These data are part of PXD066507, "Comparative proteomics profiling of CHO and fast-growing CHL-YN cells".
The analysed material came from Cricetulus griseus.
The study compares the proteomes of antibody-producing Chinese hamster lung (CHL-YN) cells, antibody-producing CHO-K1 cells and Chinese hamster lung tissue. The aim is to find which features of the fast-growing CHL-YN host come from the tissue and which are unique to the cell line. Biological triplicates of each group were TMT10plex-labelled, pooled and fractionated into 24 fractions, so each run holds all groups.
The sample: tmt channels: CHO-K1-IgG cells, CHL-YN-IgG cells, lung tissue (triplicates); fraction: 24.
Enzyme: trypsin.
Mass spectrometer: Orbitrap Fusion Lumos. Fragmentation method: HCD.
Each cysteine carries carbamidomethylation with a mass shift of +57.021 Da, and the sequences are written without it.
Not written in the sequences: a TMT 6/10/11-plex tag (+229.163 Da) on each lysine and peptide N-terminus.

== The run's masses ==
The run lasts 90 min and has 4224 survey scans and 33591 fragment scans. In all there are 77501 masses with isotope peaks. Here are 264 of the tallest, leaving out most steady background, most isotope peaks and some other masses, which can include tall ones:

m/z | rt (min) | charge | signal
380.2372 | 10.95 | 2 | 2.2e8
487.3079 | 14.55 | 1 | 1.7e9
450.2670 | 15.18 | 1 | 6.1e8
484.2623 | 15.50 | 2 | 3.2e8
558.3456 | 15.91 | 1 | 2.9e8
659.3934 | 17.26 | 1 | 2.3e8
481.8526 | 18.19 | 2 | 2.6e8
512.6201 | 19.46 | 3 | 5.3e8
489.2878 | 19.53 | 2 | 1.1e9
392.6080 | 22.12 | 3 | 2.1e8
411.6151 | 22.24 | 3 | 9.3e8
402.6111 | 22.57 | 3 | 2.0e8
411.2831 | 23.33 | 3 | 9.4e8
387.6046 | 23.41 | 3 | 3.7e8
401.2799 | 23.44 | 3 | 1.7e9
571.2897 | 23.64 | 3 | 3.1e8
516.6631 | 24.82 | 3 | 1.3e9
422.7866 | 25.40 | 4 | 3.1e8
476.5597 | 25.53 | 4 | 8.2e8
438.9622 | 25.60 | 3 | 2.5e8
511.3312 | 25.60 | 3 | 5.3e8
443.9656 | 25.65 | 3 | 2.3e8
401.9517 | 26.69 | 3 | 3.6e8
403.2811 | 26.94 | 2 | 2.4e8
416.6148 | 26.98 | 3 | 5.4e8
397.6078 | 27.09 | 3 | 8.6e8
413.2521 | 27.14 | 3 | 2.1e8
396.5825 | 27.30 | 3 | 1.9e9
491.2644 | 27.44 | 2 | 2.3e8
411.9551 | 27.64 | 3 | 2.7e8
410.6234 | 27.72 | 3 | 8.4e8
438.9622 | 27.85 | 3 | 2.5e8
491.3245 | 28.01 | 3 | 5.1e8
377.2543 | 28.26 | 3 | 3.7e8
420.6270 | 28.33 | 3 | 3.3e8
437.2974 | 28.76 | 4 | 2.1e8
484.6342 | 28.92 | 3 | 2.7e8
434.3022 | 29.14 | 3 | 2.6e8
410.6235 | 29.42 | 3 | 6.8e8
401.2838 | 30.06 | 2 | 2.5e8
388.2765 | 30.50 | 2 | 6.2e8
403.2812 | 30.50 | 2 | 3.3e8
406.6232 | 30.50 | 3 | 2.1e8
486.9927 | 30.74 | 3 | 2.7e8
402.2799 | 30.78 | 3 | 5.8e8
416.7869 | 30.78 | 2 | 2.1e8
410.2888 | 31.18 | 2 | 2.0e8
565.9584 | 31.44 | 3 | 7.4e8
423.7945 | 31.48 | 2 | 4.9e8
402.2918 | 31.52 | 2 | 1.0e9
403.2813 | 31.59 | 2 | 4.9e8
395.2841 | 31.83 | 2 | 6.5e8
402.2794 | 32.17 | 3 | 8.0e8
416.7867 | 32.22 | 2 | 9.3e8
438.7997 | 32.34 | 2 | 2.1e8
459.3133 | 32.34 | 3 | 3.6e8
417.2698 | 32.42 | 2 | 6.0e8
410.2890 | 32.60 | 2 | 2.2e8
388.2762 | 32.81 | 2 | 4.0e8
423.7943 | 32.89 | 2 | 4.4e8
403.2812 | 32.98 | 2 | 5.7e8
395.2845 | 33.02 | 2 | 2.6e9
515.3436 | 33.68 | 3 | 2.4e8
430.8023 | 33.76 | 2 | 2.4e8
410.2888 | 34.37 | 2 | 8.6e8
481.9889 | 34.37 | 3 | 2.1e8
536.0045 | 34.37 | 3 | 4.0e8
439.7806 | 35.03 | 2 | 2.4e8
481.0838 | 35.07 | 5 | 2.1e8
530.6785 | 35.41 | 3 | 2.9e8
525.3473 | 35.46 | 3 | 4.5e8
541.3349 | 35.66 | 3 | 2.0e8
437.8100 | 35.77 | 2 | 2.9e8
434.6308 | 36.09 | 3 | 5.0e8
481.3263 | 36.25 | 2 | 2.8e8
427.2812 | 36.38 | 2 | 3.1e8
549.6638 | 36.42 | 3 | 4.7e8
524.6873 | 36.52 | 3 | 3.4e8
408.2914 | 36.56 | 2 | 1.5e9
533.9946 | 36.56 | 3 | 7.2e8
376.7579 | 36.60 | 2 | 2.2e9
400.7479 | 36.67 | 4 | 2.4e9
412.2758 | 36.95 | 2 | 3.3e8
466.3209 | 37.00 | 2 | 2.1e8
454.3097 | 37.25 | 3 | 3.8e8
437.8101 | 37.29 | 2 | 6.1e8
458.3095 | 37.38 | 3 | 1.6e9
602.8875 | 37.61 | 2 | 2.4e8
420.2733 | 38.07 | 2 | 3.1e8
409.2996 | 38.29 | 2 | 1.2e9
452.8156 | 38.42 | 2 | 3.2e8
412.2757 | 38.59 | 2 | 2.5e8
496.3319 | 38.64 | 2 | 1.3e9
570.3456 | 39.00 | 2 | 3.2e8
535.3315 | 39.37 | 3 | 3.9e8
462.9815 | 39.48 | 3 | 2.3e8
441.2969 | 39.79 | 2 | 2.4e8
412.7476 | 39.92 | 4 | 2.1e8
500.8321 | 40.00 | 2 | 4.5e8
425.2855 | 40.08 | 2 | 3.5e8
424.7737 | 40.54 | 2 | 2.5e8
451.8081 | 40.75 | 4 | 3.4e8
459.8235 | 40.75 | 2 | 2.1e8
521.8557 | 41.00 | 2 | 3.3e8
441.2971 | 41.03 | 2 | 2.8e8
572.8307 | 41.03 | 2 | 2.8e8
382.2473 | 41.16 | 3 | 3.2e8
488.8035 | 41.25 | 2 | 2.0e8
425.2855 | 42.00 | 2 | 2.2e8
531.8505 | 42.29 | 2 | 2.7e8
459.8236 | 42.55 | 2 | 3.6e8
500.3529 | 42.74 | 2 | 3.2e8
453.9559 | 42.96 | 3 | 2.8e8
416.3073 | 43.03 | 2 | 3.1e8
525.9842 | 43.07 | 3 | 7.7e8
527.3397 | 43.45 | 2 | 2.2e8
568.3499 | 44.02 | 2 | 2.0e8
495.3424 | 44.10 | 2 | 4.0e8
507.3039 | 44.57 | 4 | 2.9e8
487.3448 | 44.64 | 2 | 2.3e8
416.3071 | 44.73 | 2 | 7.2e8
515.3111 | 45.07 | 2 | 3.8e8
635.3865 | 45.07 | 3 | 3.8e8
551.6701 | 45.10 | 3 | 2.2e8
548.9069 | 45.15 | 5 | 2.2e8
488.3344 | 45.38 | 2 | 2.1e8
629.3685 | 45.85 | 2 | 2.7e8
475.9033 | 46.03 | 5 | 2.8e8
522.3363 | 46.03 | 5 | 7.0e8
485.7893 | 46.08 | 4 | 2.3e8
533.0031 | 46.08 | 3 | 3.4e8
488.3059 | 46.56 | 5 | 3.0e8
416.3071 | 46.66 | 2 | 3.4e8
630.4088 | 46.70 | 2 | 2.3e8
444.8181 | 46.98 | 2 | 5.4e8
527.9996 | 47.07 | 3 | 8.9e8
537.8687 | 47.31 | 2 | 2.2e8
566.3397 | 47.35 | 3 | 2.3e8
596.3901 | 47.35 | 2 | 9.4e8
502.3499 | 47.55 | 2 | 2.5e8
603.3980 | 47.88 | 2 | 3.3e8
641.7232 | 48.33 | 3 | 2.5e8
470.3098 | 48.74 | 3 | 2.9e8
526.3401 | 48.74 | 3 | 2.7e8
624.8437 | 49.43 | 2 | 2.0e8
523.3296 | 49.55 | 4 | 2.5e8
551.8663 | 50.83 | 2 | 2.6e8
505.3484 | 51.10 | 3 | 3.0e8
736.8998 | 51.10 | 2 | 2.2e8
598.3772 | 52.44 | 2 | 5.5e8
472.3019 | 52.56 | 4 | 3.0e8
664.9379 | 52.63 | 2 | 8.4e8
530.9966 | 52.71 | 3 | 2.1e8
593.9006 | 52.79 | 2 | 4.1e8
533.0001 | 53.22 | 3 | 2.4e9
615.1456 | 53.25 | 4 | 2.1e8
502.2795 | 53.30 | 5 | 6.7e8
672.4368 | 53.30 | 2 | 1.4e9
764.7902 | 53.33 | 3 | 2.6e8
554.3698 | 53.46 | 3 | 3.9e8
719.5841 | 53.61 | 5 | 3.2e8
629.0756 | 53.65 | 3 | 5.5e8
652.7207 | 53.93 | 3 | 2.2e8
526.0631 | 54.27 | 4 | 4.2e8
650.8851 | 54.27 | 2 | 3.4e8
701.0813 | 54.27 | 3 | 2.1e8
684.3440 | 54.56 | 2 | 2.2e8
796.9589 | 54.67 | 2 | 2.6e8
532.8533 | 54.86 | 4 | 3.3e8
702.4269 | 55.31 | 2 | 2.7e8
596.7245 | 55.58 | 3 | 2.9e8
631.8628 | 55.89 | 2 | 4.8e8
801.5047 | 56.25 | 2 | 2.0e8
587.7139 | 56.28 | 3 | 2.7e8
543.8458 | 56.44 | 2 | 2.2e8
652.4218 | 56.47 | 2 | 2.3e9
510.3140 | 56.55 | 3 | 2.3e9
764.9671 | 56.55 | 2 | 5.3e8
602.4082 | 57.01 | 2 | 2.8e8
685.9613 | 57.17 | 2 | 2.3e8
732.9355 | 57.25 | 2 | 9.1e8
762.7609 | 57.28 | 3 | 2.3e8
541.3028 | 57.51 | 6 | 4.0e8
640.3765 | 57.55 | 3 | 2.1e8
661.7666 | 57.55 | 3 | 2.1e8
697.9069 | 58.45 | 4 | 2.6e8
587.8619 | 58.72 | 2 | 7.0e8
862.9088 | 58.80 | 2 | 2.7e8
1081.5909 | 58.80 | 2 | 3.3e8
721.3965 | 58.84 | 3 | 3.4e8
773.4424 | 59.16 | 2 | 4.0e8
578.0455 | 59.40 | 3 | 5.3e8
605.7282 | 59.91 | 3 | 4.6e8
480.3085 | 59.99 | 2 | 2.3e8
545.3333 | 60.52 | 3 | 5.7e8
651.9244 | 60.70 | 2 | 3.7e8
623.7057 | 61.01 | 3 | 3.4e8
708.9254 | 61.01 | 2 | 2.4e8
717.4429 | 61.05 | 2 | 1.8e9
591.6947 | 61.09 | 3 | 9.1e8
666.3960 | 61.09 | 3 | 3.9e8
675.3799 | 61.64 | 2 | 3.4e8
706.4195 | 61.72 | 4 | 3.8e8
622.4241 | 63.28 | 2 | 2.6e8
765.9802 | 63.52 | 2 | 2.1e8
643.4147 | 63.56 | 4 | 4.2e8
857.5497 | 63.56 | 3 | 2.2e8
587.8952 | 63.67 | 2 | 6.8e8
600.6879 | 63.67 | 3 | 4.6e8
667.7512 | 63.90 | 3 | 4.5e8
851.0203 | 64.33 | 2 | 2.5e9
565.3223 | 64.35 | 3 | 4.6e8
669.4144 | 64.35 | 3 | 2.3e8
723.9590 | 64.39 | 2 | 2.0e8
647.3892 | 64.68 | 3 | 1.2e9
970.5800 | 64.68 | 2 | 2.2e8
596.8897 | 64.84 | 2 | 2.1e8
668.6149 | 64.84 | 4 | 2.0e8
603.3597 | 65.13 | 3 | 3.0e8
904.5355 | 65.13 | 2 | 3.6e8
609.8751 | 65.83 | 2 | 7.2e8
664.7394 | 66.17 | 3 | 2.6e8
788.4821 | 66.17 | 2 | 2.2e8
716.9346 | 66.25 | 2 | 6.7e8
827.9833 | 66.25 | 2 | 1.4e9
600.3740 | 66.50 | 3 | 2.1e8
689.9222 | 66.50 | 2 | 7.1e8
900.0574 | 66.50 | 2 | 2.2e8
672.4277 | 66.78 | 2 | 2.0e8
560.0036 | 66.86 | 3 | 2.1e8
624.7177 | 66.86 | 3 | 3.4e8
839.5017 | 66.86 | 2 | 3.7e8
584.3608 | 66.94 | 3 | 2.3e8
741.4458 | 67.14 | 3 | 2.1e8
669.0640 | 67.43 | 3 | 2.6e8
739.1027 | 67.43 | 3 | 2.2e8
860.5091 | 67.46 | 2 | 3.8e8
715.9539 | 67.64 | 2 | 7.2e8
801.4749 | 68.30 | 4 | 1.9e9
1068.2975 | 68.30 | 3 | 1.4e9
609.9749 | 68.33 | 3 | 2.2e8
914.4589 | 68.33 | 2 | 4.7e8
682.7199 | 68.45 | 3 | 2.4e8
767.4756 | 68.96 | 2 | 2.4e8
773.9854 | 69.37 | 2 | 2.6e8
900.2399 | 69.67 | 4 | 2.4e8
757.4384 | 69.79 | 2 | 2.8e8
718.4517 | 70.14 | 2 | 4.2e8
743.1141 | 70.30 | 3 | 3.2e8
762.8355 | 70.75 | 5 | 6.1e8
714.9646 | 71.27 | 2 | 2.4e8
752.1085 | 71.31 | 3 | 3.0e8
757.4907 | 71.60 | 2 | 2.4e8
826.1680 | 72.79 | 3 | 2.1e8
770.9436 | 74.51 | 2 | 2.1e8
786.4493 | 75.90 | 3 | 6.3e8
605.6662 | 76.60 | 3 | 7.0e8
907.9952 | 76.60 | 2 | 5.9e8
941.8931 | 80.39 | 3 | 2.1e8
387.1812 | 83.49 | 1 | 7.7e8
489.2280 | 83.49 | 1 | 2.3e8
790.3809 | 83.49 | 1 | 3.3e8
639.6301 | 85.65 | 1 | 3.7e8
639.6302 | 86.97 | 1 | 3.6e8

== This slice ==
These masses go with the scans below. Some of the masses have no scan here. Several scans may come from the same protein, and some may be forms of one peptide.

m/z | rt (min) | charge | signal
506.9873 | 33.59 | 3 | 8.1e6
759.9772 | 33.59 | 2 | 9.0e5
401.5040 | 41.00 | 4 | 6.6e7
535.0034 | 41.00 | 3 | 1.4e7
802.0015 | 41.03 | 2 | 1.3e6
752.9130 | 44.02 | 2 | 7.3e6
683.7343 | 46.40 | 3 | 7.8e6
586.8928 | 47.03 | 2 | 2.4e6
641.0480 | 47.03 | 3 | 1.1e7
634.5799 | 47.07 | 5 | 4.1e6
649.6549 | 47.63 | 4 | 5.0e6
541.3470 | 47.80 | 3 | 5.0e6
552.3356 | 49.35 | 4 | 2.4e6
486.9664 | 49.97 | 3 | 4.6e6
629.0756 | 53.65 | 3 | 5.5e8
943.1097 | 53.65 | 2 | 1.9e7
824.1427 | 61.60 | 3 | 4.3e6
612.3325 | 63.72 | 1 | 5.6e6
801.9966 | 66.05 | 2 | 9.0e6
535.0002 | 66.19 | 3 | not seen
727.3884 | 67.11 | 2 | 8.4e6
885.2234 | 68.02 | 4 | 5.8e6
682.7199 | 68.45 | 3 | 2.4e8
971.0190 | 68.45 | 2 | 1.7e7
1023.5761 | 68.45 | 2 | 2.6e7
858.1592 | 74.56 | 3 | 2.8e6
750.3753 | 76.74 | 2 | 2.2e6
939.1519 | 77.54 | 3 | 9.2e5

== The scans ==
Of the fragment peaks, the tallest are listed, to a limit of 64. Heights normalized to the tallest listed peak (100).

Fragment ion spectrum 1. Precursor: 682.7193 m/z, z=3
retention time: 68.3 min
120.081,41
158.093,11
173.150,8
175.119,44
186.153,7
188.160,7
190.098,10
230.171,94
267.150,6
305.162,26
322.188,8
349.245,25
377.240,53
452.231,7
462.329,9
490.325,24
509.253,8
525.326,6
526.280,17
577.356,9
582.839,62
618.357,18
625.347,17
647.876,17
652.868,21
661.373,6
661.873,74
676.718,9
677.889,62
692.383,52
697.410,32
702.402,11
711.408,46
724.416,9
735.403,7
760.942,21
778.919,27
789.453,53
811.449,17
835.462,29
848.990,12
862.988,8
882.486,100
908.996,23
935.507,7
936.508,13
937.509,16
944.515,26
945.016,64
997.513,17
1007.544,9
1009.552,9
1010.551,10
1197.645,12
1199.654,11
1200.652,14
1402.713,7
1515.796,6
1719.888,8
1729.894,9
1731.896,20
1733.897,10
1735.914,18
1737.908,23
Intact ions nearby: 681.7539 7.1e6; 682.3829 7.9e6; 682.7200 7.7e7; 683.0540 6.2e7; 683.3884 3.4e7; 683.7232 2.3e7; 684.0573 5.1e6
Top candidate: FISDKDASVVGFFR
ID confidence: firm
Lower-ranked matches: none
Protein: Protein disulfide-isomerase (A0A8C2LPG3)
Labelled peaks: 175.119: y1, 322.188: y2, 526.280: y4, 625.347: y5, 724.416: y6, 811.449: y7, 882.486: y8, 997.513: y9, 677.889: y10 2+, 735.403: y11 2+, 778.919: y12 2+, 835.462: y13 2+, 377.240: b1, 490.325: b2, 577.356: b3, 692.383: b4, 525.326: b5 2+, 582.839: b6 2+, 618.357: b7 2+, 661.873: b8 2+, 711.408: b9 2+, 760.942: b10 2+, 789.453: b11 2+, 862.988: b12 2+, 158.093: y1-NH3, 305.162: y2-NH3, 452.231: y3-NH3, 509.253: y4-NH3, 652.868: b8-H2O 2+, 702.402: b9-H2O 2+, 349.245: a1, 462.329: a2, 676.718: p-H2O 3+, 120.081: F immonium, 230.171: whole tag

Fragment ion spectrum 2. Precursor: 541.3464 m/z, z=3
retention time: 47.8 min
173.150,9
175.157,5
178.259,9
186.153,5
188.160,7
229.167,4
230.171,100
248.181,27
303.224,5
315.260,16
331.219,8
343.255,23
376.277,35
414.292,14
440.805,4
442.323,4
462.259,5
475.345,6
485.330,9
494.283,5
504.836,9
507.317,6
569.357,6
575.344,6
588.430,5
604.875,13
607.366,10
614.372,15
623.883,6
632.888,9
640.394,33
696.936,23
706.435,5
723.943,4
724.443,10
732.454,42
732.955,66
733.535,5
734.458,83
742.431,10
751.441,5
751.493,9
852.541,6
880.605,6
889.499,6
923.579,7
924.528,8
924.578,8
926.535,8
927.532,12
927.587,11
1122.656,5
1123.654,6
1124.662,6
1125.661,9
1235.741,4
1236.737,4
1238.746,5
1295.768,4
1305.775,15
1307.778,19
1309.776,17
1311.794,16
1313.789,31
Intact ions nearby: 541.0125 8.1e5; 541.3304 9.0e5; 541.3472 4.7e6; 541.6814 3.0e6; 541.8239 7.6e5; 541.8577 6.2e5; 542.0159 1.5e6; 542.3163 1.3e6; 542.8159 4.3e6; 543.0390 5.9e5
Top candidate: LAAEQFKK
ID confidence: firm
Lower-ranked matches: none
Protein: A-kinase anchor protein 8 (H671_5g15142, A0A061HZM1)
Labelled peaks: 376.277: y1, 733.535: y2, 880.605: y3, 440.805: y3 2+, 504.836: y4 2+, 569.357: y5 2+, 604.875: y6 2+, 640.394: y7 2+, 343.255: b1, 414.292: b2, 485.330: b3, 614.372: b4, 742.431: b5, 889.499: b6, 623.883: b7 2+, 315.260: a1, 230.171: whole tag

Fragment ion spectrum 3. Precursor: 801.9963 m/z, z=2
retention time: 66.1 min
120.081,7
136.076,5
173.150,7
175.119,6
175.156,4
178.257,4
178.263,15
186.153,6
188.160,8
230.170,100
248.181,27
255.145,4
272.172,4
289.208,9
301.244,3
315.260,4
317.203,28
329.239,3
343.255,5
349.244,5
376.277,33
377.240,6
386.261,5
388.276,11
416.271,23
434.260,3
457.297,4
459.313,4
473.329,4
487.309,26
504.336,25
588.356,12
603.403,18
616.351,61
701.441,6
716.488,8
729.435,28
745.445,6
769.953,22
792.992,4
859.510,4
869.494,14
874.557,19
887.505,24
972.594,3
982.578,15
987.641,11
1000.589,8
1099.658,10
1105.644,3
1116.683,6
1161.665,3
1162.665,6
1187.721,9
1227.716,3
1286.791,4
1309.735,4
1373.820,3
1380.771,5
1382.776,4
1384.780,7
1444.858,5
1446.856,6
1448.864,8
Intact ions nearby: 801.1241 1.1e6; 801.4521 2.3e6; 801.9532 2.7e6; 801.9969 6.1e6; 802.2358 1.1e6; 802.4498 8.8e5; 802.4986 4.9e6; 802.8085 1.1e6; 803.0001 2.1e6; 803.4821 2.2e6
Top candidate: SVAEIASLVQK
ID confidence: firm
Lower-ranked matches: none
Protein: Large ribosomal subunit protein mL43 (Mrpl43, A0A3L7HY73)
Labelled peaks: 376.277: y1, 504.336: y2, 603.403: y3, 716.488: y4, 874.557: y6, 987.641: y7, 1116.683: y8, 1187.721: y9, 1286.791: y10, 317.203: b1, 416.271: b2, 487.309: b3, 616.351: b4, 729.435: b5, 887.505: b7, 1000.589: b8, 1099.658: b9, 1227.716: b10, 869.494: b7-H2O, 982.578: b8-H2O, 289.208: a1, 388.276: a2, 459.313: a3, 588.356: a4, 701.441: a5, 859.510: a7, 972.594: a8, 792.992: p-H2O 2+, 230.170: whole tag

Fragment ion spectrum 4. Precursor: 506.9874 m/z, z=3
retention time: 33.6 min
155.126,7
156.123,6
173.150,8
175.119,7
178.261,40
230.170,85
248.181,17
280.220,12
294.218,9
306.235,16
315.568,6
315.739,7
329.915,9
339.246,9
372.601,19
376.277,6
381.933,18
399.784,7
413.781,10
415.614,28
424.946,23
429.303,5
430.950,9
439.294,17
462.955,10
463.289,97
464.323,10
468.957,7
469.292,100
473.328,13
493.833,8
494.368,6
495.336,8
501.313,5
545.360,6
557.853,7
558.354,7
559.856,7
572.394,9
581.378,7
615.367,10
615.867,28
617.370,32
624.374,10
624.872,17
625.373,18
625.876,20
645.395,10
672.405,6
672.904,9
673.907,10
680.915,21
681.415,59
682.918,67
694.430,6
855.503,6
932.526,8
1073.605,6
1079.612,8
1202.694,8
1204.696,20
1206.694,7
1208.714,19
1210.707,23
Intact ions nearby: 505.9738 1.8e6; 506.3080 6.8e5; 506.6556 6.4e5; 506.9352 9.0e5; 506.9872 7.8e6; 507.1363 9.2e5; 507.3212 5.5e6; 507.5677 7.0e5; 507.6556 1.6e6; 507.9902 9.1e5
Top candidate: KKAQEDL
ID confidence: good
Lower-ranked matches: none
Protein: Protein disulfide-isomerase (A0A8C2LPG3)
Labelled peaks: 932.526: y6, 294.218: b1 2+, 572.394: b4 2+, 694.430: b6 2+, 501.313: p-NH3 3+, 230.170: whole tag

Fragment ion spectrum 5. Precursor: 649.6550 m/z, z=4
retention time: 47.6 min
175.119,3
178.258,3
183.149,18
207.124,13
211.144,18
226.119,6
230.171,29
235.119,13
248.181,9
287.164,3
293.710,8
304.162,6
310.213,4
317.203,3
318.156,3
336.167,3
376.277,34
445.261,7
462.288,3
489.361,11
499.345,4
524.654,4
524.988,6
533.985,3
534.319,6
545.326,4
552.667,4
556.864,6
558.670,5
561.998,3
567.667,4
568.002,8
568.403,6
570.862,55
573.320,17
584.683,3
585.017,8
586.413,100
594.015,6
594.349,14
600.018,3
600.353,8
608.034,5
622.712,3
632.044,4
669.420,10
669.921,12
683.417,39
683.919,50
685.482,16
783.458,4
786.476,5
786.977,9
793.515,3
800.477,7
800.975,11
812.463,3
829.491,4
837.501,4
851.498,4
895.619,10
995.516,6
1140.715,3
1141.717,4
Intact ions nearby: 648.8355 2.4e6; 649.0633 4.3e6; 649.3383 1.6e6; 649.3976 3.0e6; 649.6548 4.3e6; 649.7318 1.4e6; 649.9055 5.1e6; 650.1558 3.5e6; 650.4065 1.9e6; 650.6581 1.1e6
Top candidate: SQQPLKPQPHTPIVPIK
ID confidence: firm
Lower-ranked matches: none
Protein: SCY1-like protein 2 isoform X2 (LOC103160199, A0A9J7J7E3)
Labelled peaks: 376.277: y1, 489.361: y2, 586.413: y3, 293.710: y3 2+, 685.482: y4, 895.619: y6, 317.203: b1, 445.261: b2, 573.320: b3, 783.458: b5, 1140.715: b6, 570.862: b6 2+, 683.417: b8 2+, 800.477: b10 2+, 533.985: b10 3+, 567.667: b11 3+, 600.018: b12 3+, 568.403: y3-H2O, 545.326: a3, 183.149: int. PL-CO, 207.124: int. PH-CO, 211.144: int. PL, 226.119: int. QP, 235.119: int. PH, 310.213: int. PIV, 318.156: int. PHT-H2O, 336.167: int. PHT, 793.515: int. PLKPQ, 230.171: whole tag, 534.319: b10 3+ isotope, 568.002: b11 3+ isotope, 683.919: b8 2+ isotope, 800.975: b10 2+ isotope, 1141.717: b6 isotope

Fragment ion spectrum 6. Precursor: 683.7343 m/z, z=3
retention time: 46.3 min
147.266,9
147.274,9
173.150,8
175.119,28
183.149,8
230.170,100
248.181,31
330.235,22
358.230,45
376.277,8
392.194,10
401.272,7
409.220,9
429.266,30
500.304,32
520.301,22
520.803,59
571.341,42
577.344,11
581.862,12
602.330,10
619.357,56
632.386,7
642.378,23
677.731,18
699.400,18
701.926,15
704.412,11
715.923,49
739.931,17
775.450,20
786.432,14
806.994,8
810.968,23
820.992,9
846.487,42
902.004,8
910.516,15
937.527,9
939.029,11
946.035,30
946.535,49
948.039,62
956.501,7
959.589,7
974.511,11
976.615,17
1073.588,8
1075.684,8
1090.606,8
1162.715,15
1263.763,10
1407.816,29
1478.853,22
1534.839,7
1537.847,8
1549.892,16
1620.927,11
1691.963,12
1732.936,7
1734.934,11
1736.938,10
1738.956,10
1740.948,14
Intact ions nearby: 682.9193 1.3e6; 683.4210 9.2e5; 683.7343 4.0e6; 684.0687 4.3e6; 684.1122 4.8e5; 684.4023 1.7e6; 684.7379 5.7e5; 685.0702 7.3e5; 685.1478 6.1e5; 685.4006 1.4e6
Top candidate: QAAAAGSTSVKPIFSR
ID confidence: firm
Lower-ranked matches: none
Protein: NADH dehydrogenase [ubiquinone] 1 alpha subcomplex subunit 6 (Ndufa6, G3I0F4)
Labelled peaks: 175.119: y1, 409.220: y3, 619.357: y5, 976.615: y6, 1075.684: y7, 1162.715: y8, 581.862: y8 2+, 1263.763: y9, 632.386: y9 2+, 1407.816: y11, 704.412: y11 2+, 1478.853: y12, 739.931: y12 2+, 1549.892: y13, 775.450: y13 2+, 1620.927: y14, 810.968: y14 2+, 1691.963: y15, 846.487: y15 2+, 358.230: b1, 429.266: b2, 500.304: b3, 571.341: b4, 642.378: b5, 699.400: b6, 786.432: b7, 974.511: b9, 1073.588: b10, 715.923: b11 2+, 820.992: b13 2+, 392.194: y3-NH3, 602.330: y5-NH3, 959.589: y6-NH3, 956.501: b9-H2O, 330.235: a1, 401.272: a2, 677.731: p-H2O 3+, 230.170: whole tag

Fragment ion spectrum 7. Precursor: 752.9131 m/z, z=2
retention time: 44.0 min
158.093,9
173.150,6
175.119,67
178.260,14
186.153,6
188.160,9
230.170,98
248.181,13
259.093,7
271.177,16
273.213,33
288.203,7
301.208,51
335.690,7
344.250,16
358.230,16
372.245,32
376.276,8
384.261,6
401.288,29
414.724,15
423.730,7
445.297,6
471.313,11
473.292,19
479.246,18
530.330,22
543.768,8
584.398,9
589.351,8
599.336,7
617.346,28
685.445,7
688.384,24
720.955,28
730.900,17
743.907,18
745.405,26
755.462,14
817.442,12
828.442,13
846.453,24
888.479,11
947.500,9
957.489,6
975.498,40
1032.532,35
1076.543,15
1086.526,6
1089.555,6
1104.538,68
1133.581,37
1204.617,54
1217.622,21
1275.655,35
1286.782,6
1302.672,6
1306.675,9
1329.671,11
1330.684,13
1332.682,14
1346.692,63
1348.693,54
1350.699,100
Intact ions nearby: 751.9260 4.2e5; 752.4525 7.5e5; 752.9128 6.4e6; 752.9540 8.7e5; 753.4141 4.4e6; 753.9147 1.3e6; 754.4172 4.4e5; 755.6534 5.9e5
Top candidate: AATGSAGTEELLR
ID confidence: firm
Lower-ranked matches: none
Protein: [F-actin]-monooxygenase MICAL1 (Mical1, A0A9J7JDS3)
Labelled peaks: 175.119: y1, 288.203: y2, 401.288: y3, 530.330: y4, 817.442: y7, 888.479: y8, 1032.532: y10, 1133.581: y11, 1204.617: y12, 301.208: b1, 372.245: b2, 473.292: b3, 617.346: b5, 688.384: b6, 745.405: b7, 846.453: b8, 975.498: b9, 1104.538: b10, 1217.622: b11, 158.093: y1-NH3, 271.177: y2-NH3, 384.261: y3-NH3, 599.336: b5-H2O, 828.442: b8-H2O, 957.489: b9-H2O, 1086.526: b10-H2O, 273.213: a1, 344.250: a2, 445.297: a3, 589.351: a5, 947.500: a9, 1076.543: a10, 743.907: p-H2O 2+, 259.093: int. EE, 230.170: whole tag

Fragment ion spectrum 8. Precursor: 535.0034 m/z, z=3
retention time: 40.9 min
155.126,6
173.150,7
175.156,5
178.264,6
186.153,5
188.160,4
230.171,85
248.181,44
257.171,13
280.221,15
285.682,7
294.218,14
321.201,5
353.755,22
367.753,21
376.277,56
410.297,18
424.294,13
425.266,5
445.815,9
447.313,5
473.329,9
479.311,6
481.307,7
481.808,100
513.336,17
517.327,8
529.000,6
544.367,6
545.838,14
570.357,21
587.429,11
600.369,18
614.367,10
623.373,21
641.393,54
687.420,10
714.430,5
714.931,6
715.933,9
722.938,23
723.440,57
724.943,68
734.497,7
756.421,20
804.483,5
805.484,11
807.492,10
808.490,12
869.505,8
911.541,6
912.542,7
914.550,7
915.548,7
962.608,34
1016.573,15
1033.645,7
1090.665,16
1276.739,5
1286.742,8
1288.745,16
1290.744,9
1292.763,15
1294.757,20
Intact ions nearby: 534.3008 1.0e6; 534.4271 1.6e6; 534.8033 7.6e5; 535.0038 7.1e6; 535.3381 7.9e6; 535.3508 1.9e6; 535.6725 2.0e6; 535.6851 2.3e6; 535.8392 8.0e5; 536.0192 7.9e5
Top candidate: KFLDAGHK
ID confidence: firm
Lower-ranked matches: none
Protein: Protein disulfide-isomerase (A0A8C2LPG3)
Labelled peaks: 376.277: y1, 513.336: y2, 257.171: y2 2+, 570.357: y3, 285.682: y3 2+, 641.393: y4, 321.201: y4 2+, 756.421: y5, 869.505: y6, 1016.573: y7, 587.429: b1, 294.218: b1 2+, 734.497: b2, 367.753: b2 2+, 424.294: b3 2+, 962.608: b4, 481.808: b4 2+, 1033.645: b5, 517.327: b5 2+, 1090.665: b6, 545.838: b6 2+, 614.367: b7 2+, 529.000: p-H2O 3+, 230.171: whole tag

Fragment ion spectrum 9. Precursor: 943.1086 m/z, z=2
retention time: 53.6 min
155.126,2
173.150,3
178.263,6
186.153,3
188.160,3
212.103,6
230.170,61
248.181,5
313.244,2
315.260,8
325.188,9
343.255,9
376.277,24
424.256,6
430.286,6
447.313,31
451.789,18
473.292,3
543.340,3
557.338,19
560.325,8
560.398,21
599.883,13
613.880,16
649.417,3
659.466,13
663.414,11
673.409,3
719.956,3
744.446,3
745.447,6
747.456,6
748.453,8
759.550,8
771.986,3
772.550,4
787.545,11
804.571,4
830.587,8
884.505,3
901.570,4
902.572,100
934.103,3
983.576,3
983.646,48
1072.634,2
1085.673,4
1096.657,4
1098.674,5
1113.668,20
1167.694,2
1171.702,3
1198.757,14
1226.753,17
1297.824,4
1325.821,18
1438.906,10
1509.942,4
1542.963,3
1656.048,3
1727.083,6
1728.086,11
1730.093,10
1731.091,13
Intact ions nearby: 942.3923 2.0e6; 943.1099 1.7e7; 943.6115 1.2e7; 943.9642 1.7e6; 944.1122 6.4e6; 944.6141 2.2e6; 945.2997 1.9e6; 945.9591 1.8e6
Top candidate: LSKDPNIVIAK
ID confidence: firm
Lower-ranked matches: none
Protein: Protein disulfide-isomerase (A0A8C2LPG3)
Labelled peaks: 376.277: y1, 447.313: y2, 560.398: y3, 659.466: y4, 772.550: y5, 983.646: y7, 1098.674: y8, 1542.963: y10, 771.986: y10 2+, 343.255: b1, 430.286: b2, 787.545: b3, 902.572: b4, 1113.668: b6, 557.338: b6 2+, 1226.753: b7, 613.880: b7 2+, 1325.821: b8, 663.414: b8 2+, 1438.906: b9, 719.956: b9 2+, 1509.942: b10, 315.260: a1, 759.550: a3, 1085.673: a6, 1198.757: a7, 1297.824: a8, 934.103: p-H2O 2+, 212.103: int. PN, 325.188: int. PNI, 424.256: int. PNIV, 473.292: int. KD, 560.325: int. SKD, 230.170: whole tag

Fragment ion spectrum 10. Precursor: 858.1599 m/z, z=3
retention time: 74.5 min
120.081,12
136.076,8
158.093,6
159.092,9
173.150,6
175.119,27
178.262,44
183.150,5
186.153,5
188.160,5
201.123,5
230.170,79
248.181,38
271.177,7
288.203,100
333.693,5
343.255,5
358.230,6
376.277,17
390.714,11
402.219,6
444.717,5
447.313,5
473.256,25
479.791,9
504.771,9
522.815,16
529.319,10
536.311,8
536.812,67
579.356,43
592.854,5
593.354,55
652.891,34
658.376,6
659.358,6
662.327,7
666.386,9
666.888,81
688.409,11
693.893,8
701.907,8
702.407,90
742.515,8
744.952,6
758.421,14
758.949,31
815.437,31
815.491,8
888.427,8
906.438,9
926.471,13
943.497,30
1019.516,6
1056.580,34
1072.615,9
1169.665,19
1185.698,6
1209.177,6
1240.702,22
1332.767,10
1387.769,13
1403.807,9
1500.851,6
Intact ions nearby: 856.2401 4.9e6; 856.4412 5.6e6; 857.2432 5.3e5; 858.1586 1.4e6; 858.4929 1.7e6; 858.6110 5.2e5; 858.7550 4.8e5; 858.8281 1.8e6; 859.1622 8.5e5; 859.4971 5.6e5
Top candidate: QDKQNLFAIIQGGLNADLR
ID confidence: firm
Lower-ranked matches: none
Protein: Queuine tRNA-ribosyltransferase catalytic subunit 1 (Qtrt1, A0A8C2L9L8)
Labelled peaks: 175.119: y1, 288.203: y2, 758.421: y7, 815.437: y8, 943.497: y9, 1056.580: y10, 1169.665: y11, 1240.702: y12, 1387.769: y13, 1500.851: y14, 358.230: b1, 473.256: b2, 479.791: b4 2+, 1072.615: b5, 536.812: b5 2+, 1185.698: b6, 593.354: b6 2+, 1332.767: b7, 666.888: b7 2+, 1403.807: b8, 702.407: b8 2+, 758.949: b9 2+, 815.491: b10 2+, 158.093: y1-NH3, 271.177: y2-NH3, 926.471: y9-NH3, 658.376: b7-NH3 2+, 693.893: b8-NH3 2+, 120.081: F immonium, 230.170: whole tag

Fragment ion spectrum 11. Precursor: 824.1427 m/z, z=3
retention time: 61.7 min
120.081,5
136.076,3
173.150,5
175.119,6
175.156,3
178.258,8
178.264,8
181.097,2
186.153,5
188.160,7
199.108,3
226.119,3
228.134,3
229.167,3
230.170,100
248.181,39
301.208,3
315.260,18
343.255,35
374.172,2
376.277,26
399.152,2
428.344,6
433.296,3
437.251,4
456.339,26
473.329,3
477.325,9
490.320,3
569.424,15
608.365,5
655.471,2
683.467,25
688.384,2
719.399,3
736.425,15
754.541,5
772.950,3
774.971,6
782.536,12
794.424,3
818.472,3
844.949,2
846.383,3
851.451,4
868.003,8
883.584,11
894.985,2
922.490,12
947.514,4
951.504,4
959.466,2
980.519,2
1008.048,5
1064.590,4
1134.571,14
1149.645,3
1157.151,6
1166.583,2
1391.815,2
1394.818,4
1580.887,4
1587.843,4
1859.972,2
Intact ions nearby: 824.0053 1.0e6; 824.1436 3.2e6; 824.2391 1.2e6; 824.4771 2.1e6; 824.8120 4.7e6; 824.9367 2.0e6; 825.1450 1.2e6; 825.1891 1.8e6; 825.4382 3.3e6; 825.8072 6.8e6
Top candidate: LLLNVTPTVRPDADQMTK
ID confidence: firm
Lower-ranked matches: none
Protein: SCY1-like protein 2 isoform X2 (LOC103160199, A0A9J7J7E3)
Labelled peaks: 376.277: y1, 477.325: y2, 608.365: y3, 736.425: y4, 851.451: y5, 922.490: y6, 1134.571: y8, 1587.843: y12, 794.424: y12 2+, 844.949: y13 2+, 951.504: y15 2+, 1008.048: y16 2+, 1064.590: y17 2+, 343.255: b1, 456.339: b2, 569.424: b3, 683.467: b4, 782.536: b5, 883.584: b6, 774.971: b12 2+, 868.003: b14 2+, 719.399: y4-NH3, 315.260: a1, 428.344: a2, 655.471: a4, 754.541: a5, 818.472: p-NH3 3+, 181.097: int. TP-H2O, 199.108: int. TP, 228.134: int. LN, 399.152: int. PDAD, 230.170: whole tag

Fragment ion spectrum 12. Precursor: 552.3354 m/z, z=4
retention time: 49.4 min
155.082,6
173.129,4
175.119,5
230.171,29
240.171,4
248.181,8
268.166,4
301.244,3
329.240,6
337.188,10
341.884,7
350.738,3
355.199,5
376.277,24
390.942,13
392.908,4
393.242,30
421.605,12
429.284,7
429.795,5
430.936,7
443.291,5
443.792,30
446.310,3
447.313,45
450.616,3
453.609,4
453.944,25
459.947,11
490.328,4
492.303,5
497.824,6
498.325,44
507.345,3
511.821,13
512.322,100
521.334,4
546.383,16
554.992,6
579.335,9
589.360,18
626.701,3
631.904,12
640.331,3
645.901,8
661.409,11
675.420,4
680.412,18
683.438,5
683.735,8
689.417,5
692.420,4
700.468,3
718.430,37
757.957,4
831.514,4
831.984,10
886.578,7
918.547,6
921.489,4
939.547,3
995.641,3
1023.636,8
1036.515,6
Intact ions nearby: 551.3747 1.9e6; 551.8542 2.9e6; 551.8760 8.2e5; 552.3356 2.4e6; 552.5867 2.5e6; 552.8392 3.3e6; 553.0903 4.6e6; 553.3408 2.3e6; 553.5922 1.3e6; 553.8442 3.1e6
Top candidate: VYSLNDDLKPAKR
ID confidence: good
Lower-ranked matches: none
Protein: Complement C5 isoform X3 (LOC100753880, A0A9J7JMR1)
Labelled peaks: 175.119: y1, 700.468: y4, 350.738: y4 2+, 390.942: y6 3+, 429.284: y7 3+, 757.957: y9 2+, 939.547: y12 2+, 626.701: y12 3+, 329.240: b1, 492.303: b2, 579.335: b3, 692.420: b4, 921.489: b6, 1036.515: b7, 683.438: y4-NH3, 301.244: a1, 230.171: whole tag

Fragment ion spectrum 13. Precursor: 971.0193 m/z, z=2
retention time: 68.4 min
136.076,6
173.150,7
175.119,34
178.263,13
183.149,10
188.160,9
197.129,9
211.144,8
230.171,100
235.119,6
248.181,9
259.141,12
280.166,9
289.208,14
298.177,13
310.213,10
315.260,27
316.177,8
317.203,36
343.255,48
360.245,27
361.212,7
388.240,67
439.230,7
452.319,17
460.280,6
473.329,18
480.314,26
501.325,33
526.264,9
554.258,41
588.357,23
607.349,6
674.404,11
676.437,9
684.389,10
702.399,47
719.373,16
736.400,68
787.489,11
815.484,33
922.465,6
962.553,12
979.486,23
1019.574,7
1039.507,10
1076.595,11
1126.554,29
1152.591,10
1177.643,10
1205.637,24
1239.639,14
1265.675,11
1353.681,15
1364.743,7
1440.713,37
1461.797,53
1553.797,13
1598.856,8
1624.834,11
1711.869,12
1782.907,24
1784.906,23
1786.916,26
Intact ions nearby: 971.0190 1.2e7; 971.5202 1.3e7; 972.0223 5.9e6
Top candidate: SAISNLFGGEPLSYTR
ID confidence: firm
Lower-ranked matches: none
Protein: Transferrin receptor protein 1 (TFRC, Q07891)
Labelled peaks: 175.119: y1, 439.230: y3, 526.264: y4, 736.400: y6, 922.465: y8, 979.486: y9, 1126.554: y10, 1239.639: y11, 1353.681: y12, 1440.713: y13, 1553.797: y14, 1624.834: y15, 317.203: b1, 388.240: b2, 501.325: b3, 588.357: b4, 702.399: b5, 815.484: b6, 962.553: b7, 1019.574: b8, 1076.595: b9, 1205.637: b10, 259.141: y2-NH3, 719.373: y6-NH3, 684.389: b5-H2O, 289.208: a1, 360.245: a2, 473.329: a3, 674.404: a5, 787.489: a6, 1177.643: a10, 183.149: int. PL-CO, 211.144: int. PL, 280.166: int. PLS-H2O, 298.177: int. PLS, 136.076: Y immonium, 230.171: whole tag

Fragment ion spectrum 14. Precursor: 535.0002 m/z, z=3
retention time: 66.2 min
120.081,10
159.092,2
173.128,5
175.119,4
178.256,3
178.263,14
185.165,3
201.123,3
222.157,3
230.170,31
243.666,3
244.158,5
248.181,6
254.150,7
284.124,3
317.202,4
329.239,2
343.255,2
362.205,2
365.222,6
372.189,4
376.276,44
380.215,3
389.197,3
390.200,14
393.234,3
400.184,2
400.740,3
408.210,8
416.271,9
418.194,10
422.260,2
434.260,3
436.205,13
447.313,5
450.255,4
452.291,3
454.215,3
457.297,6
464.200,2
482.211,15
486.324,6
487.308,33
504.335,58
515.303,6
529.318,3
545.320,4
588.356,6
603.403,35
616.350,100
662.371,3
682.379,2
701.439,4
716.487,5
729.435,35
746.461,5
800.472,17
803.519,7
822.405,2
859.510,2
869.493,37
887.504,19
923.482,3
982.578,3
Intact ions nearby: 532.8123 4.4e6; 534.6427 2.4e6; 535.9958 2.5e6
Same neutral mass as scan 3, at another charge and at about the same time. The peaks in common include that scan's b3, b4, b5, b7, y1, y2, y3 and y4.
Top candidate: SVAEIASLVQK
ID confidence: firm
Lower-ranked matches: none
Protein: Large ribosomal subunit protein mL43 (Mrpl43, A0A3L7HY73)
Labelled peaks: 376.276: y1, 504.335: y2, 603.403: y3, 716.487: y4, 803.519: y5, 317.202: b1, 416.271: b2, 487.308: b3, 616.350: b4, 729.435: b5, 800.472: b6, 887.504: b7, 486.324: y2-H2O, 244.158: y2-NH3 2+, 869.493: b7-H2O, 982.578: b8-H2O, 588.356: a4, 701.439: a5, 859.510: a7, 529.318: p-NH3 3+, 173.128: int. SL-CO, 201.123: int. SL, 230.170: whole tag

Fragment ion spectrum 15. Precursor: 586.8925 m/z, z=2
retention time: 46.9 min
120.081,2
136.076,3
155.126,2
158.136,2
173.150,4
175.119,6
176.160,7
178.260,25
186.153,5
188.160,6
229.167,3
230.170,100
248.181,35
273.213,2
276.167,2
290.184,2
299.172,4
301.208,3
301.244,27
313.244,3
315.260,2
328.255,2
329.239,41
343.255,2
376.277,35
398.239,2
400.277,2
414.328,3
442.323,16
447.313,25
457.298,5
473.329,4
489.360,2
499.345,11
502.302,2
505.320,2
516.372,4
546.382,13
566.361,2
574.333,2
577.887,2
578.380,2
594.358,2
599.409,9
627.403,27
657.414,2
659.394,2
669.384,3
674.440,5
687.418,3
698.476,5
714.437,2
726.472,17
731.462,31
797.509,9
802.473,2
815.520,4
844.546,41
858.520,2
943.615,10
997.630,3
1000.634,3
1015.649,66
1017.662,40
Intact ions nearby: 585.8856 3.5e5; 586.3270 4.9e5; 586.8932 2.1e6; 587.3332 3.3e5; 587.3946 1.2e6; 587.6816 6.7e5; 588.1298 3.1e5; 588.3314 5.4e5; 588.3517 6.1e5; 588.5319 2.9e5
Top candidate: VLGQVAK
ID confidence: firm
Lower-ranked matches: none
Protein: Complement C5 isoform X3 (LOC100753880, A0A9J7JMR1)
Labelled peaks: 376.277: y1, 447.313: y2, 546.382: y3, 674.440: y4, 731.462: y5, 844.546: y6, 329.239: b1, 442.323: b2, 499.345: b3, 627.403: b4, 726.472: b5, 797.509: b6, 657.414: y4-NH3, 714.437: y5-NH3, 301.244: a1, 414.328: a2, 599.409: a4, 698.476: a5, 577.887: p-H2O 2+, 578.380: p-NH3 2+, 299.172: int. LGQ, 398.239: int. LGQV, 230.170: whole tag

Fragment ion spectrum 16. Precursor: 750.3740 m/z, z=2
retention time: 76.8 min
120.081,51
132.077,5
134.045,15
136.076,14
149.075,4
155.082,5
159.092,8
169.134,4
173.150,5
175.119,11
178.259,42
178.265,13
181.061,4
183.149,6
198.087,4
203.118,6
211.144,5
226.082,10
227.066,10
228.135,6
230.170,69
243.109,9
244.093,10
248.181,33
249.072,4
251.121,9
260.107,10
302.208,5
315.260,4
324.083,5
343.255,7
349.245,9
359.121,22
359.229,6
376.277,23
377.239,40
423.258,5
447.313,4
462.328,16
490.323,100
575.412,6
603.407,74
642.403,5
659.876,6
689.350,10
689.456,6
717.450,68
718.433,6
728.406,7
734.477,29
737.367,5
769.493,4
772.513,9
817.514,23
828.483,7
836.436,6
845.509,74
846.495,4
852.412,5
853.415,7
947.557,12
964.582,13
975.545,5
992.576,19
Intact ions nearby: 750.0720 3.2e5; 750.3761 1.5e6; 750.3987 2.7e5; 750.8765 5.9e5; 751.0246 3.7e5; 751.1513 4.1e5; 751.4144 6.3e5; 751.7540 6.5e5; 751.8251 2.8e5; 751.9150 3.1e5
Top candidate: FIINQFMQDD
ID confidence: firm
Lower-ranked matches: none
Protein: GTPase IMAP family member 4 (Gimap4, A0A8C2MJI4)
Labelled peaks: 134.045: y1, 249.072: y2, 377.239: b1, 490.323: b2, 603.407: b3, 717.450: b4, 845.509: b5, 992.576: b6, 359.121: y3-H2O, 828.483: b5-NH3, 975.545: b6-NH3, 349.245: a1, 462.328: a2, 575.412: a3, 689.456: a4, 817.514: a5, 964.582: a6, 228.135: int. IN, 243.109: int. NQ, 244.093: int. QD, 260.107: int. MQ, 120.081: F immonium, 230.170: whole tag

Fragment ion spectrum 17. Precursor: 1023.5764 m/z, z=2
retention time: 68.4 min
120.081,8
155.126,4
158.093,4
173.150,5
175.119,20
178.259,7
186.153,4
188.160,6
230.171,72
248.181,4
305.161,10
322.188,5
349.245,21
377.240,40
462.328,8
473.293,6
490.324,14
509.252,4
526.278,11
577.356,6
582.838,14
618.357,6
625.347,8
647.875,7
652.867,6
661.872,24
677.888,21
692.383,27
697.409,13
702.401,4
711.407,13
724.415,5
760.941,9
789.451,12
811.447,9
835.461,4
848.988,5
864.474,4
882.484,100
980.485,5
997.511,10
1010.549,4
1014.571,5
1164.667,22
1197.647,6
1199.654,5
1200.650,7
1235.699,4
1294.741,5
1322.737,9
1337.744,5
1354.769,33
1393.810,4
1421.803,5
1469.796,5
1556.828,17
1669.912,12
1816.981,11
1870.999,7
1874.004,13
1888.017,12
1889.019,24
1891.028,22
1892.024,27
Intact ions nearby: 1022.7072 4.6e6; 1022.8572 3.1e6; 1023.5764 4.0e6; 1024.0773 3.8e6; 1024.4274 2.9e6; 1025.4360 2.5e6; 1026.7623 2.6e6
The same neutral mass as scan 1, in a different charge state and at about the same time. Recurring here: that scan's y4, y5, y6, y7, y8, y9, y10 2+ and y13 2+.
Top candidate: FISDKDASVVGFFR
ID confidence: firm
Lower-ranked matches: none
Protein: Protein disulfide-isomerase (A0A8C2LPG3)
Labelled peaks: 175.119: y1, 322.188: y2, 526.278: y4, 625.347: y5, 724.415: y6, 811.447: y7, 882.484: y8, 997.511: y9, 1354.769: y10, 677.888: y10 2+, 1469.796: y11, 1556.828: y12, 1669.912: y13, 835.461: y13 2+, 377.240: b1, 490.324: b2, 577.356: b3, 692.383: b4, 1164.667: b6, 1235.699: b7, 618.357: b7 2+, 1322.737: b8, 661.872: b8 2+, 1421.803: b9, 711.407: b9 2+, 760.941: b10 2+, 789.451: b11 2+, 158.093: y1-NH3, 305.161: y2-NH3, 509.252: y4-NH3, 864.474: y8-H2O, 980.485: y9-NH3, 1337.744: y10-NH3, 652.867: b8-H2O 2+, 702.401: b9-H2O 2+, 349.245: a1, 462.328: a2, 1294.741: a8, 1393.810: a9, 1014.571: p-H2O 2+, 473.293: int. DK, 120.081: F immonium, 230.171: whole tag

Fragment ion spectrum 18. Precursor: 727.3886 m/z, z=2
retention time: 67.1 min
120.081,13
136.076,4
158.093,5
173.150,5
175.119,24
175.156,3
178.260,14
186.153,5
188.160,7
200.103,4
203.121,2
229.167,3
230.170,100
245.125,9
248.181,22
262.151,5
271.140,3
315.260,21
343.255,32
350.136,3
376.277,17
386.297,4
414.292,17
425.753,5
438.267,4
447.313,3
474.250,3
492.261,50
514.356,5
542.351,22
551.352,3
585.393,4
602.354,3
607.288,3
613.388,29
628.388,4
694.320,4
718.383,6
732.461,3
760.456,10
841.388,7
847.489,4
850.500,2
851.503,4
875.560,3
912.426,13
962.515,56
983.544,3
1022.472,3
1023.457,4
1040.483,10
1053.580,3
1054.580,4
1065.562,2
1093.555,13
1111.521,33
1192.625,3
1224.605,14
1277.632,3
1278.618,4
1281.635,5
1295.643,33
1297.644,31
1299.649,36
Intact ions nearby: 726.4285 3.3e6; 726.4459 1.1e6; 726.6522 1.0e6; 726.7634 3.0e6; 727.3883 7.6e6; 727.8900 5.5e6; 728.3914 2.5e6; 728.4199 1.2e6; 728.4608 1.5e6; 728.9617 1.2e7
Top candidate: LAQAFSDMVSR
ID confidence: firm
Lower-ranked matches: none
Protein: Transferrin receptor protein 1 (TFRC, Q07891)
Labelled peaks: 175.119: y1, 262.151: y2, 492.261: y4, 607.288: y5, 694.320: y6, 841.388: y7, 912.426: y8, 1040.483: y9, 1111.521: y10, 343.255: b1, 414.292: b2, 542.351: b3, 613.388: b4, 760.456: b5, 847.489: b6, 962.515: b7, 1093.555: b8, 1192.625: b9, 158.093: y1-NH3, 245.125: y2-NH3, 474.250: y4-H2O, 1022.472: y9-H2O, 1023.457: y9-NH3, 315.260: a1, 386.297: a2, 514.356: a3, 585.393: a4, 732.461: a5, 1065.562: a8, 718.383: p-H2O 2+, 200.103: int. AQ, 271.140: int. AQA, 350.136: int. FSD, 120.081: F immonium, 230.170: whole tag

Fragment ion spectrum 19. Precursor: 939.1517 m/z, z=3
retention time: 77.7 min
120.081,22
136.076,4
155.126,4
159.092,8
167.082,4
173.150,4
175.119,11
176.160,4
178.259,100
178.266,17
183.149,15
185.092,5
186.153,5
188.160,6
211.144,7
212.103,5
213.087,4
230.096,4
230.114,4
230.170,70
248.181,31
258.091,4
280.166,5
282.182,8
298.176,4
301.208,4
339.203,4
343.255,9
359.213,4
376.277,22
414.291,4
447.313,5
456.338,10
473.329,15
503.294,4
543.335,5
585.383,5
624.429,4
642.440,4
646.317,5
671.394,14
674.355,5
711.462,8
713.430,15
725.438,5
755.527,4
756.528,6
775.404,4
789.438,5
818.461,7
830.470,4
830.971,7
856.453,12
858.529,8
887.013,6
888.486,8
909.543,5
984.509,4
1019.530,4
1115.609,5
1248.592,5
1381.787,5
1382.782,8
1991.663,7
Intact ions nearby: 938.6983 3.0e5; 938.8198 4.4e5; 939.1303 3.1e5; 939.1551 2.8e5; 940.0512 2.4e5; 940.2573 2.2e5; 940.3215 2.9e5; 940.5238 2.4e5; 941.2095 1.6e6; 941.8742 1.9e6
Top candidate: LLPASFPCIFGPGEDQPLSPEASR isolated at M+1
ID confidence: good
Lower-ranked matches: none
Labelled peaks: 175.119: y1, 646.317: y6, 856.453: y8, 984.509: y9, 343.255: b1, 456.338: b2, 624.429: b4, 711.462: b5, 858.529: b6, 1115.609: b8, 120.081: F immonium, 230.170: whole tag

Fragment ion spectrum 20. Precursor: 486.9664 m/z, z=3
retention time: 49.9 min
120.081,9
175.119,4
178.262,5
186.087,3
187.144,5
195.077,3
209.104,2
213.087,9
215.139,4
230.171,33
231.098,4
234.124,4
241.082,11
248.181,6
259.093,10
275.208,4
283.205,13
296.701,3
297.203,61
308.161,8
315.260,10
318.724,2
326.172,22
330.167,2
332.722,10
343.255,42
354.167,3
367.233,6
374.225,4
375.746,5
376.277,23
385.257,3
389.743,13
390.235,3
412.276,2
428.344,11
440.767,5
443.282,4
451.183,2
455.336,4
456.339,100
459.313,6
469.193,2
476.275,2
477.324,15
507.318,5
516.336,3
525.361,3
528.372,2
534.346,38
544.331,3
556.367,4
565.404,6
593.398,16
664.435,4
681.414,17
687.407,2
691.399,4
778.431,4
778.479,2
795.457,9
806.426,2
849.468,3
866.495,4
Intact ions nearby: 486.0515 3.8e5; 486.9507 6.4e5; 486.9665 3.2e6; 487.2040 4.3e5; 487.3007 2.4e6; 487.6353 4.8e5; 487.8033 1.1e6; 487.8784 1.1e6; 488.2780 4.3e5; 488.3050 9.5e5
Top candidate: LIHANFGTK
ID confidence: firm
Lower-ranked matches: none
Protein: Transferrin receptor protein 1 (TFRC, Q07891)
Labelled peaks: 376.277: y1, 477.324: y2, 534.346: y3, 681.414: y4, 795.457: y5, 866.495: y6, 343.255: b1, 456.339: b2, 593.398: b3, 297.203: b3 2+, 664.435: b4, 332.722: b4 2+, 778.479: b5, 389.743: b5 2+, 459.313: y2-H2O, 516.336: y3-H2O, 778.431: y5-NH3, 849.468: y6-NH3, 315.260: a1, 428.344: a2, 565.404: a3, 186.087: int. AN, 209.104: int. HA, 120.081: F immonium, 230.171: whole tag

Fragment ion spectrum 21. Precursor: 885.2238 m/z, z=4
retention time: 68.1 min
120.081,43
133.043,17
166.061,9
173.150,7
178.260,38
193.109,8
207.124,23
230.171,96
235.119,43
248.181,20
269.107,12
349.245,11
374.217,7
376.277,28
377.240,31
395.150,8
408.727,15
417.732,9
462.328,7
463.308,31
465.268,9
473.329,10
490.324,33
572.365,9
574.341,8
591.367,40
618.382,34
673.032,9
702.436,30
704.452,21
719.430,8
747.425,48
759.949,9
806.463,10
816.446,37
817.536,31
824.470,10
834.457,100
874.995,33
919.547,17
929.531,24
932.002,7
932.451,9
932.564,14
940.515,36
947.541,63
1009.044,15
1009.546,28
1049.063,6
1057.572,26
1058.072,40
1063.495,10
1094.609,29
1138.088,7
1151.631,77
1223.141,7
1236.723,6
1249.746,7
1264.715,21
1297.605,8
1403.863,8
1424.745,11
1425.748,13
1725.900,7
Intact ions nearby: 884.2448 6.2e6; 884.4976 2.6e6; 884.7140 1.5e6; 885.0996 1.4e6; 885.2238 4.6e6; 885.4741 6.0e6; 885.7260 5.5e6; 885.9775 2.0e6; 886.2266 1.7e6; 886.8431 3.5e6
Top candidate: FIQESIFGICPHMTEDNKDLIQSK
ID confidence: firm
Lower-ranked matches: none
Protein: Protein disulfide-isomerase (A0A8C2LPG3)
Labelled peaks: 376.277: y1, 463.308: y2, 591.367: y3, 704.452: y4, 817.536: y5, 932.564: y6, 1403.863: y8, 702.436: y8 2+, 759.949: y9 2+, 824.470: y10 2+, 874.995: y11 2+, 940.515: y12 2+, 1009.044: y13 2+, 673.032: y13 3+, 1057.572: y14 2+, 377.240: b1, 490.324: b2, 618.382: b3, 747.425: b4, 834.457: b5, 947.541: b6, 1094.609: b7, 1151.631: b8, 1264.715: b9, 1424.745: b10, 574.341: y3-NH3, 932.002: y12-NH3 2+, 1049.063: y14-NH3 2+, 816.446: b5-H2O, 929.531: b6-H2O, 349.245: a1, 462.328: a2, 719.430: a4, 806.463: a5, 919.547: a6, 1236.723: a9, 207.124: int. PH-CO, 235.119: int. PH, 269.107: int. HM, 395.150: int. CPH, 120.081: F immonium, 133.043: C(cam) immonium, 230.171: whole tag, 1009.546: y13 2+ isotope, 1058.072: y14 2+ isotope, 1425.748: b10 isotope

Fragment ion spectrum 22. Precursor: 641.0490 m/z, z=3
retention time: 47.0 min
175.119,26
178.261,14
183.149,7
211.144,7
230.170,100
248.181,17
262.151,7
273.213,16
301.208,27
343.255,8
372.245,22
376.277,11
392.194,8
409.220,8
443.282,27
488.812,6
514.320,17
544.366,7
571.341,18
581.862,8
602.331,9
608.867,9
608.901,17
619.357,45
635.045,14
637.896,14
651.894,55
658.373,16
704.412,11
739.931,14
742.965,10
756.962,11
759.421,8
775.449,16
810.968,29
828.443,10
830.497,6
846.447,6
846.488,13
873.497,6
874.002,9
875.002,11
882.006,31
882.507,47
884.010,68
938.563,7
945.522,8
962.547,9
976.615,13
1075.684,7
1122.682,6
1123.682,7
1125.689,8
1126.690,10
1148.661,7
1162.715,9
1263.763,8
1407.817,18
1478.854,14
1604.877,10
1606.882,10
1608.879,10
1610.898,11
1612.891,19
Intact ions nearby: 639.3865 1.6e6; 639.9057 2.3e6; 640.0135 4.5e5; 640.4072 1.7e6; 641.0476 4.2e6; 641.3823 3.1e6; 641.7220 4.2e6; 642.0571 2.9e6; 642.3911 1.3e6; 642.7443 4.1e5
Relative to scan 6, this peptide measures about 128.06 Da lighter. The peaks in common include that scan's y8 2+, y9, y11, y11 2+, y12, y12 2+, y13 2+ and y14 2+. Moved by the same mass: that scan's b2 to 301.208 (b1 here), b3 to 372.245 (b2 here), b4 to 443.282 (b3 here), b5 to 514.320 (b4 here), b6 to 571.341 (b5 here).
Top candidate: AAAAGSTSVKPIFSR
ID confidence: firm
Lower-ranked matches: none
Protein: NADH dehydrogenase [ubiquinone] 1 alpha subcomplex subunit 6 (Ndufa6, G3I0F4)
Labelled peaks: 175.119: y1, 262.151: y2, 409.220: y3, 619.357: y5, 976.615: y6, 488.812: y6 2+, 1075.684: y7, 1162.715: y8, 581.862: y8 2+, 1263.763: y9, 1407.817: y11, 704.412: y11 2+, 1478.854: y12, 739.931: y12 2+, 775.449: y13 2+, 810.968: y14 2+, 301.208: b1, 372.245: b2, 443.282: b3, 514.320: b4, 571.341: b5, 658.373: b6, 759.421: b7, 846.447: b8, 945.522: b9, 651.894: b10 2+, 756.962: b12 2+, 830.497: b13 2+, 392.194: y3-NH3, 602.331: y5-NH3, 828.443: b8-H2O, 273.213: a1, 635.045: p-H2O 3+, 183.149: int. PI-CO, 211.144: int. PI, 544.366: int. SVK, 230.170: whole tag

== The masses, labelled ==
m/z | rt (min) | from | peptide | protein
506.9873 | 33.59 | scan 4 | KKAQEDL | Protein disulfide-isomerase (A0A8C2LPG3)
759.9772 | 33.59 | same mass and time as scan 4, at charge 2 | KKAQEDL | Protein disulfide-isomerase (A0A8C2LPG3)
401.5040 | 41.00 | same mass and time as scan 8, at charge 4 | KFLDAGHK | Protein disulfide-isomerase (A0A8C2LPG3)
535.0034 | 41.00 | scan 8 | KFLDAGHK | Protein disulfide-isomerase (A0A8C2LPG3)
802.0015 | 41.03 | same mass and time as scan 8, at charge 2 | KFLDAGHK | Protein disulfide-isomerase (A0A8C2LPG3)
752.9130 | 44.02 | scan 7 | AATGSAGTEELLR | Mical1
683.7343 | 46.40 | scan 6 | QAAAAGSTSVKPIFSR | Ndufa6
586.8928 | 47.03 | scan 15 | VLGQVAK | Complement C5 isoform X3 (A0A9J7JMR1)
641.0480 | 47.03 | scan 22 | AAAAGSTSVKPIFSR | Ndufa6
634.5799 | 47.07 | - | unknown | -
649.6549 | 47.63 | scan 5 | SQQPLKPQPHTPIVPIK | SCY1-like protein 2 isoform X2 (A0A9J7J7E3)
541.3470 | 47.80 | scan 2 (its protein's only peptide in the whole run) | LAAEQFKK | A-kinase anchor protein 8 (A0A061HZM1) (rests on one peptide)
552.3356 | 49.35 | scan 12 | VYSLNDDLKPAKR | Complement C5 isoform X3 (A0A9J7JMR1)
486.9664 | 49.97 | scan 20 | LIHANFGTK | TFRC
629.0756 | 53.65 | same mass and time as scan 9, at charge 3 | LSKDPNIVIAK | Protein disulfide-isomerase (A0A8C2LPG3)
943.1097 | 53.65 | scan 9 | LSKDPNIVIAK | Protein disulfide-isomerase (A0A8C2LPG3)
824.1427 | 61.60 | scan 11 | LLLNVTPTVRPDADQMTK | SCY1-like protein 2 isoform X2 (A0A9J7J7E3)
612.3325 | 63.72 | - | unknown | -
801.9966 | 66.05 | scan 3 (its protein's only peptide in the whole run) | SVAEIASLVQK | Mrpl43 (rests on one peptide)
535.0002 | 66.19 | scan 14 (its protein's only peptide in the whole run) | SVAEIASLVQK | Mrpl43 (rests on one peptide)
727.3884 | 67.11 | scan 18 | LAQAFSDMVSR | TFRC
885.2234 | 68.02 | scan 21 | FIQESIFGICPHMTEDNKDLIQSK | Protein disulfide-isomerase (A0A8C2LPG3)
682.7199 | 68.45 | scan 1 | FISDKDASVVGFFR | Protein disulfide-isomerase (A0A8C2LPG3)
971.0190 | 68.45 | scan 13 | SAISNLFGGEPLSYTR | TFRC
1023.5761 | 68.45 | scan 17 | FISDKDASVVGFFR | Protein disulfide-isomerase (A0A8C2LPG3)
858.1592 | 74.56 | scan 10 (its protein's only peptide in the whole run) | QDKQNLFAIIQGGLNADLR | Qtrt1 (rests on one peptide)
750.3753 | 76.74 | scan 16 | FIINQFMQDD | Gimap4
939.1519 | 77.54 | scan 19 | LLPASFPCIFGPGEDQPLSPEASR isolated at M+1 | -

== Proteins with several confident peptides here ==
- Scans 1, 4, 8, 9, 17 and 21: 5 peptides of Protein disulfide-isomerase (A0A8C2LPG3). These scans cover residues 148-161, 235-258, 289-296, 423-433 and 499-505 of its 505 residues.
- Scans 5 and 11: 2 peptides of SCY1-like protein 2 isoform X2 (LOC103160199, A0A9J7J7E3). These scans cover residues 306-323 and 698-714 of its 929 residues.
- Scans 6 and 22: 2 peptides of NADH dehydrogenase [ubiquinone] 1 alpha subcomplex subunit 6 (Ndufa6, G3I0F4). These scans cover residues 8-23 of its 128 residues.
- Scans 12 and 15: 2 peptides of Complement C5 isoform X3 (LOC100753880, A0A9J7JMR1). These scans cover residues 145-157 and 1088-1094 of its 1682 residues.
- Scans 13, 18 and 20: 3 peptides of Transferrin receptor protein 1 (TFRC, Q07891). These scans cover residues 7-22, 229-237 and 426-436 of its 757 residues.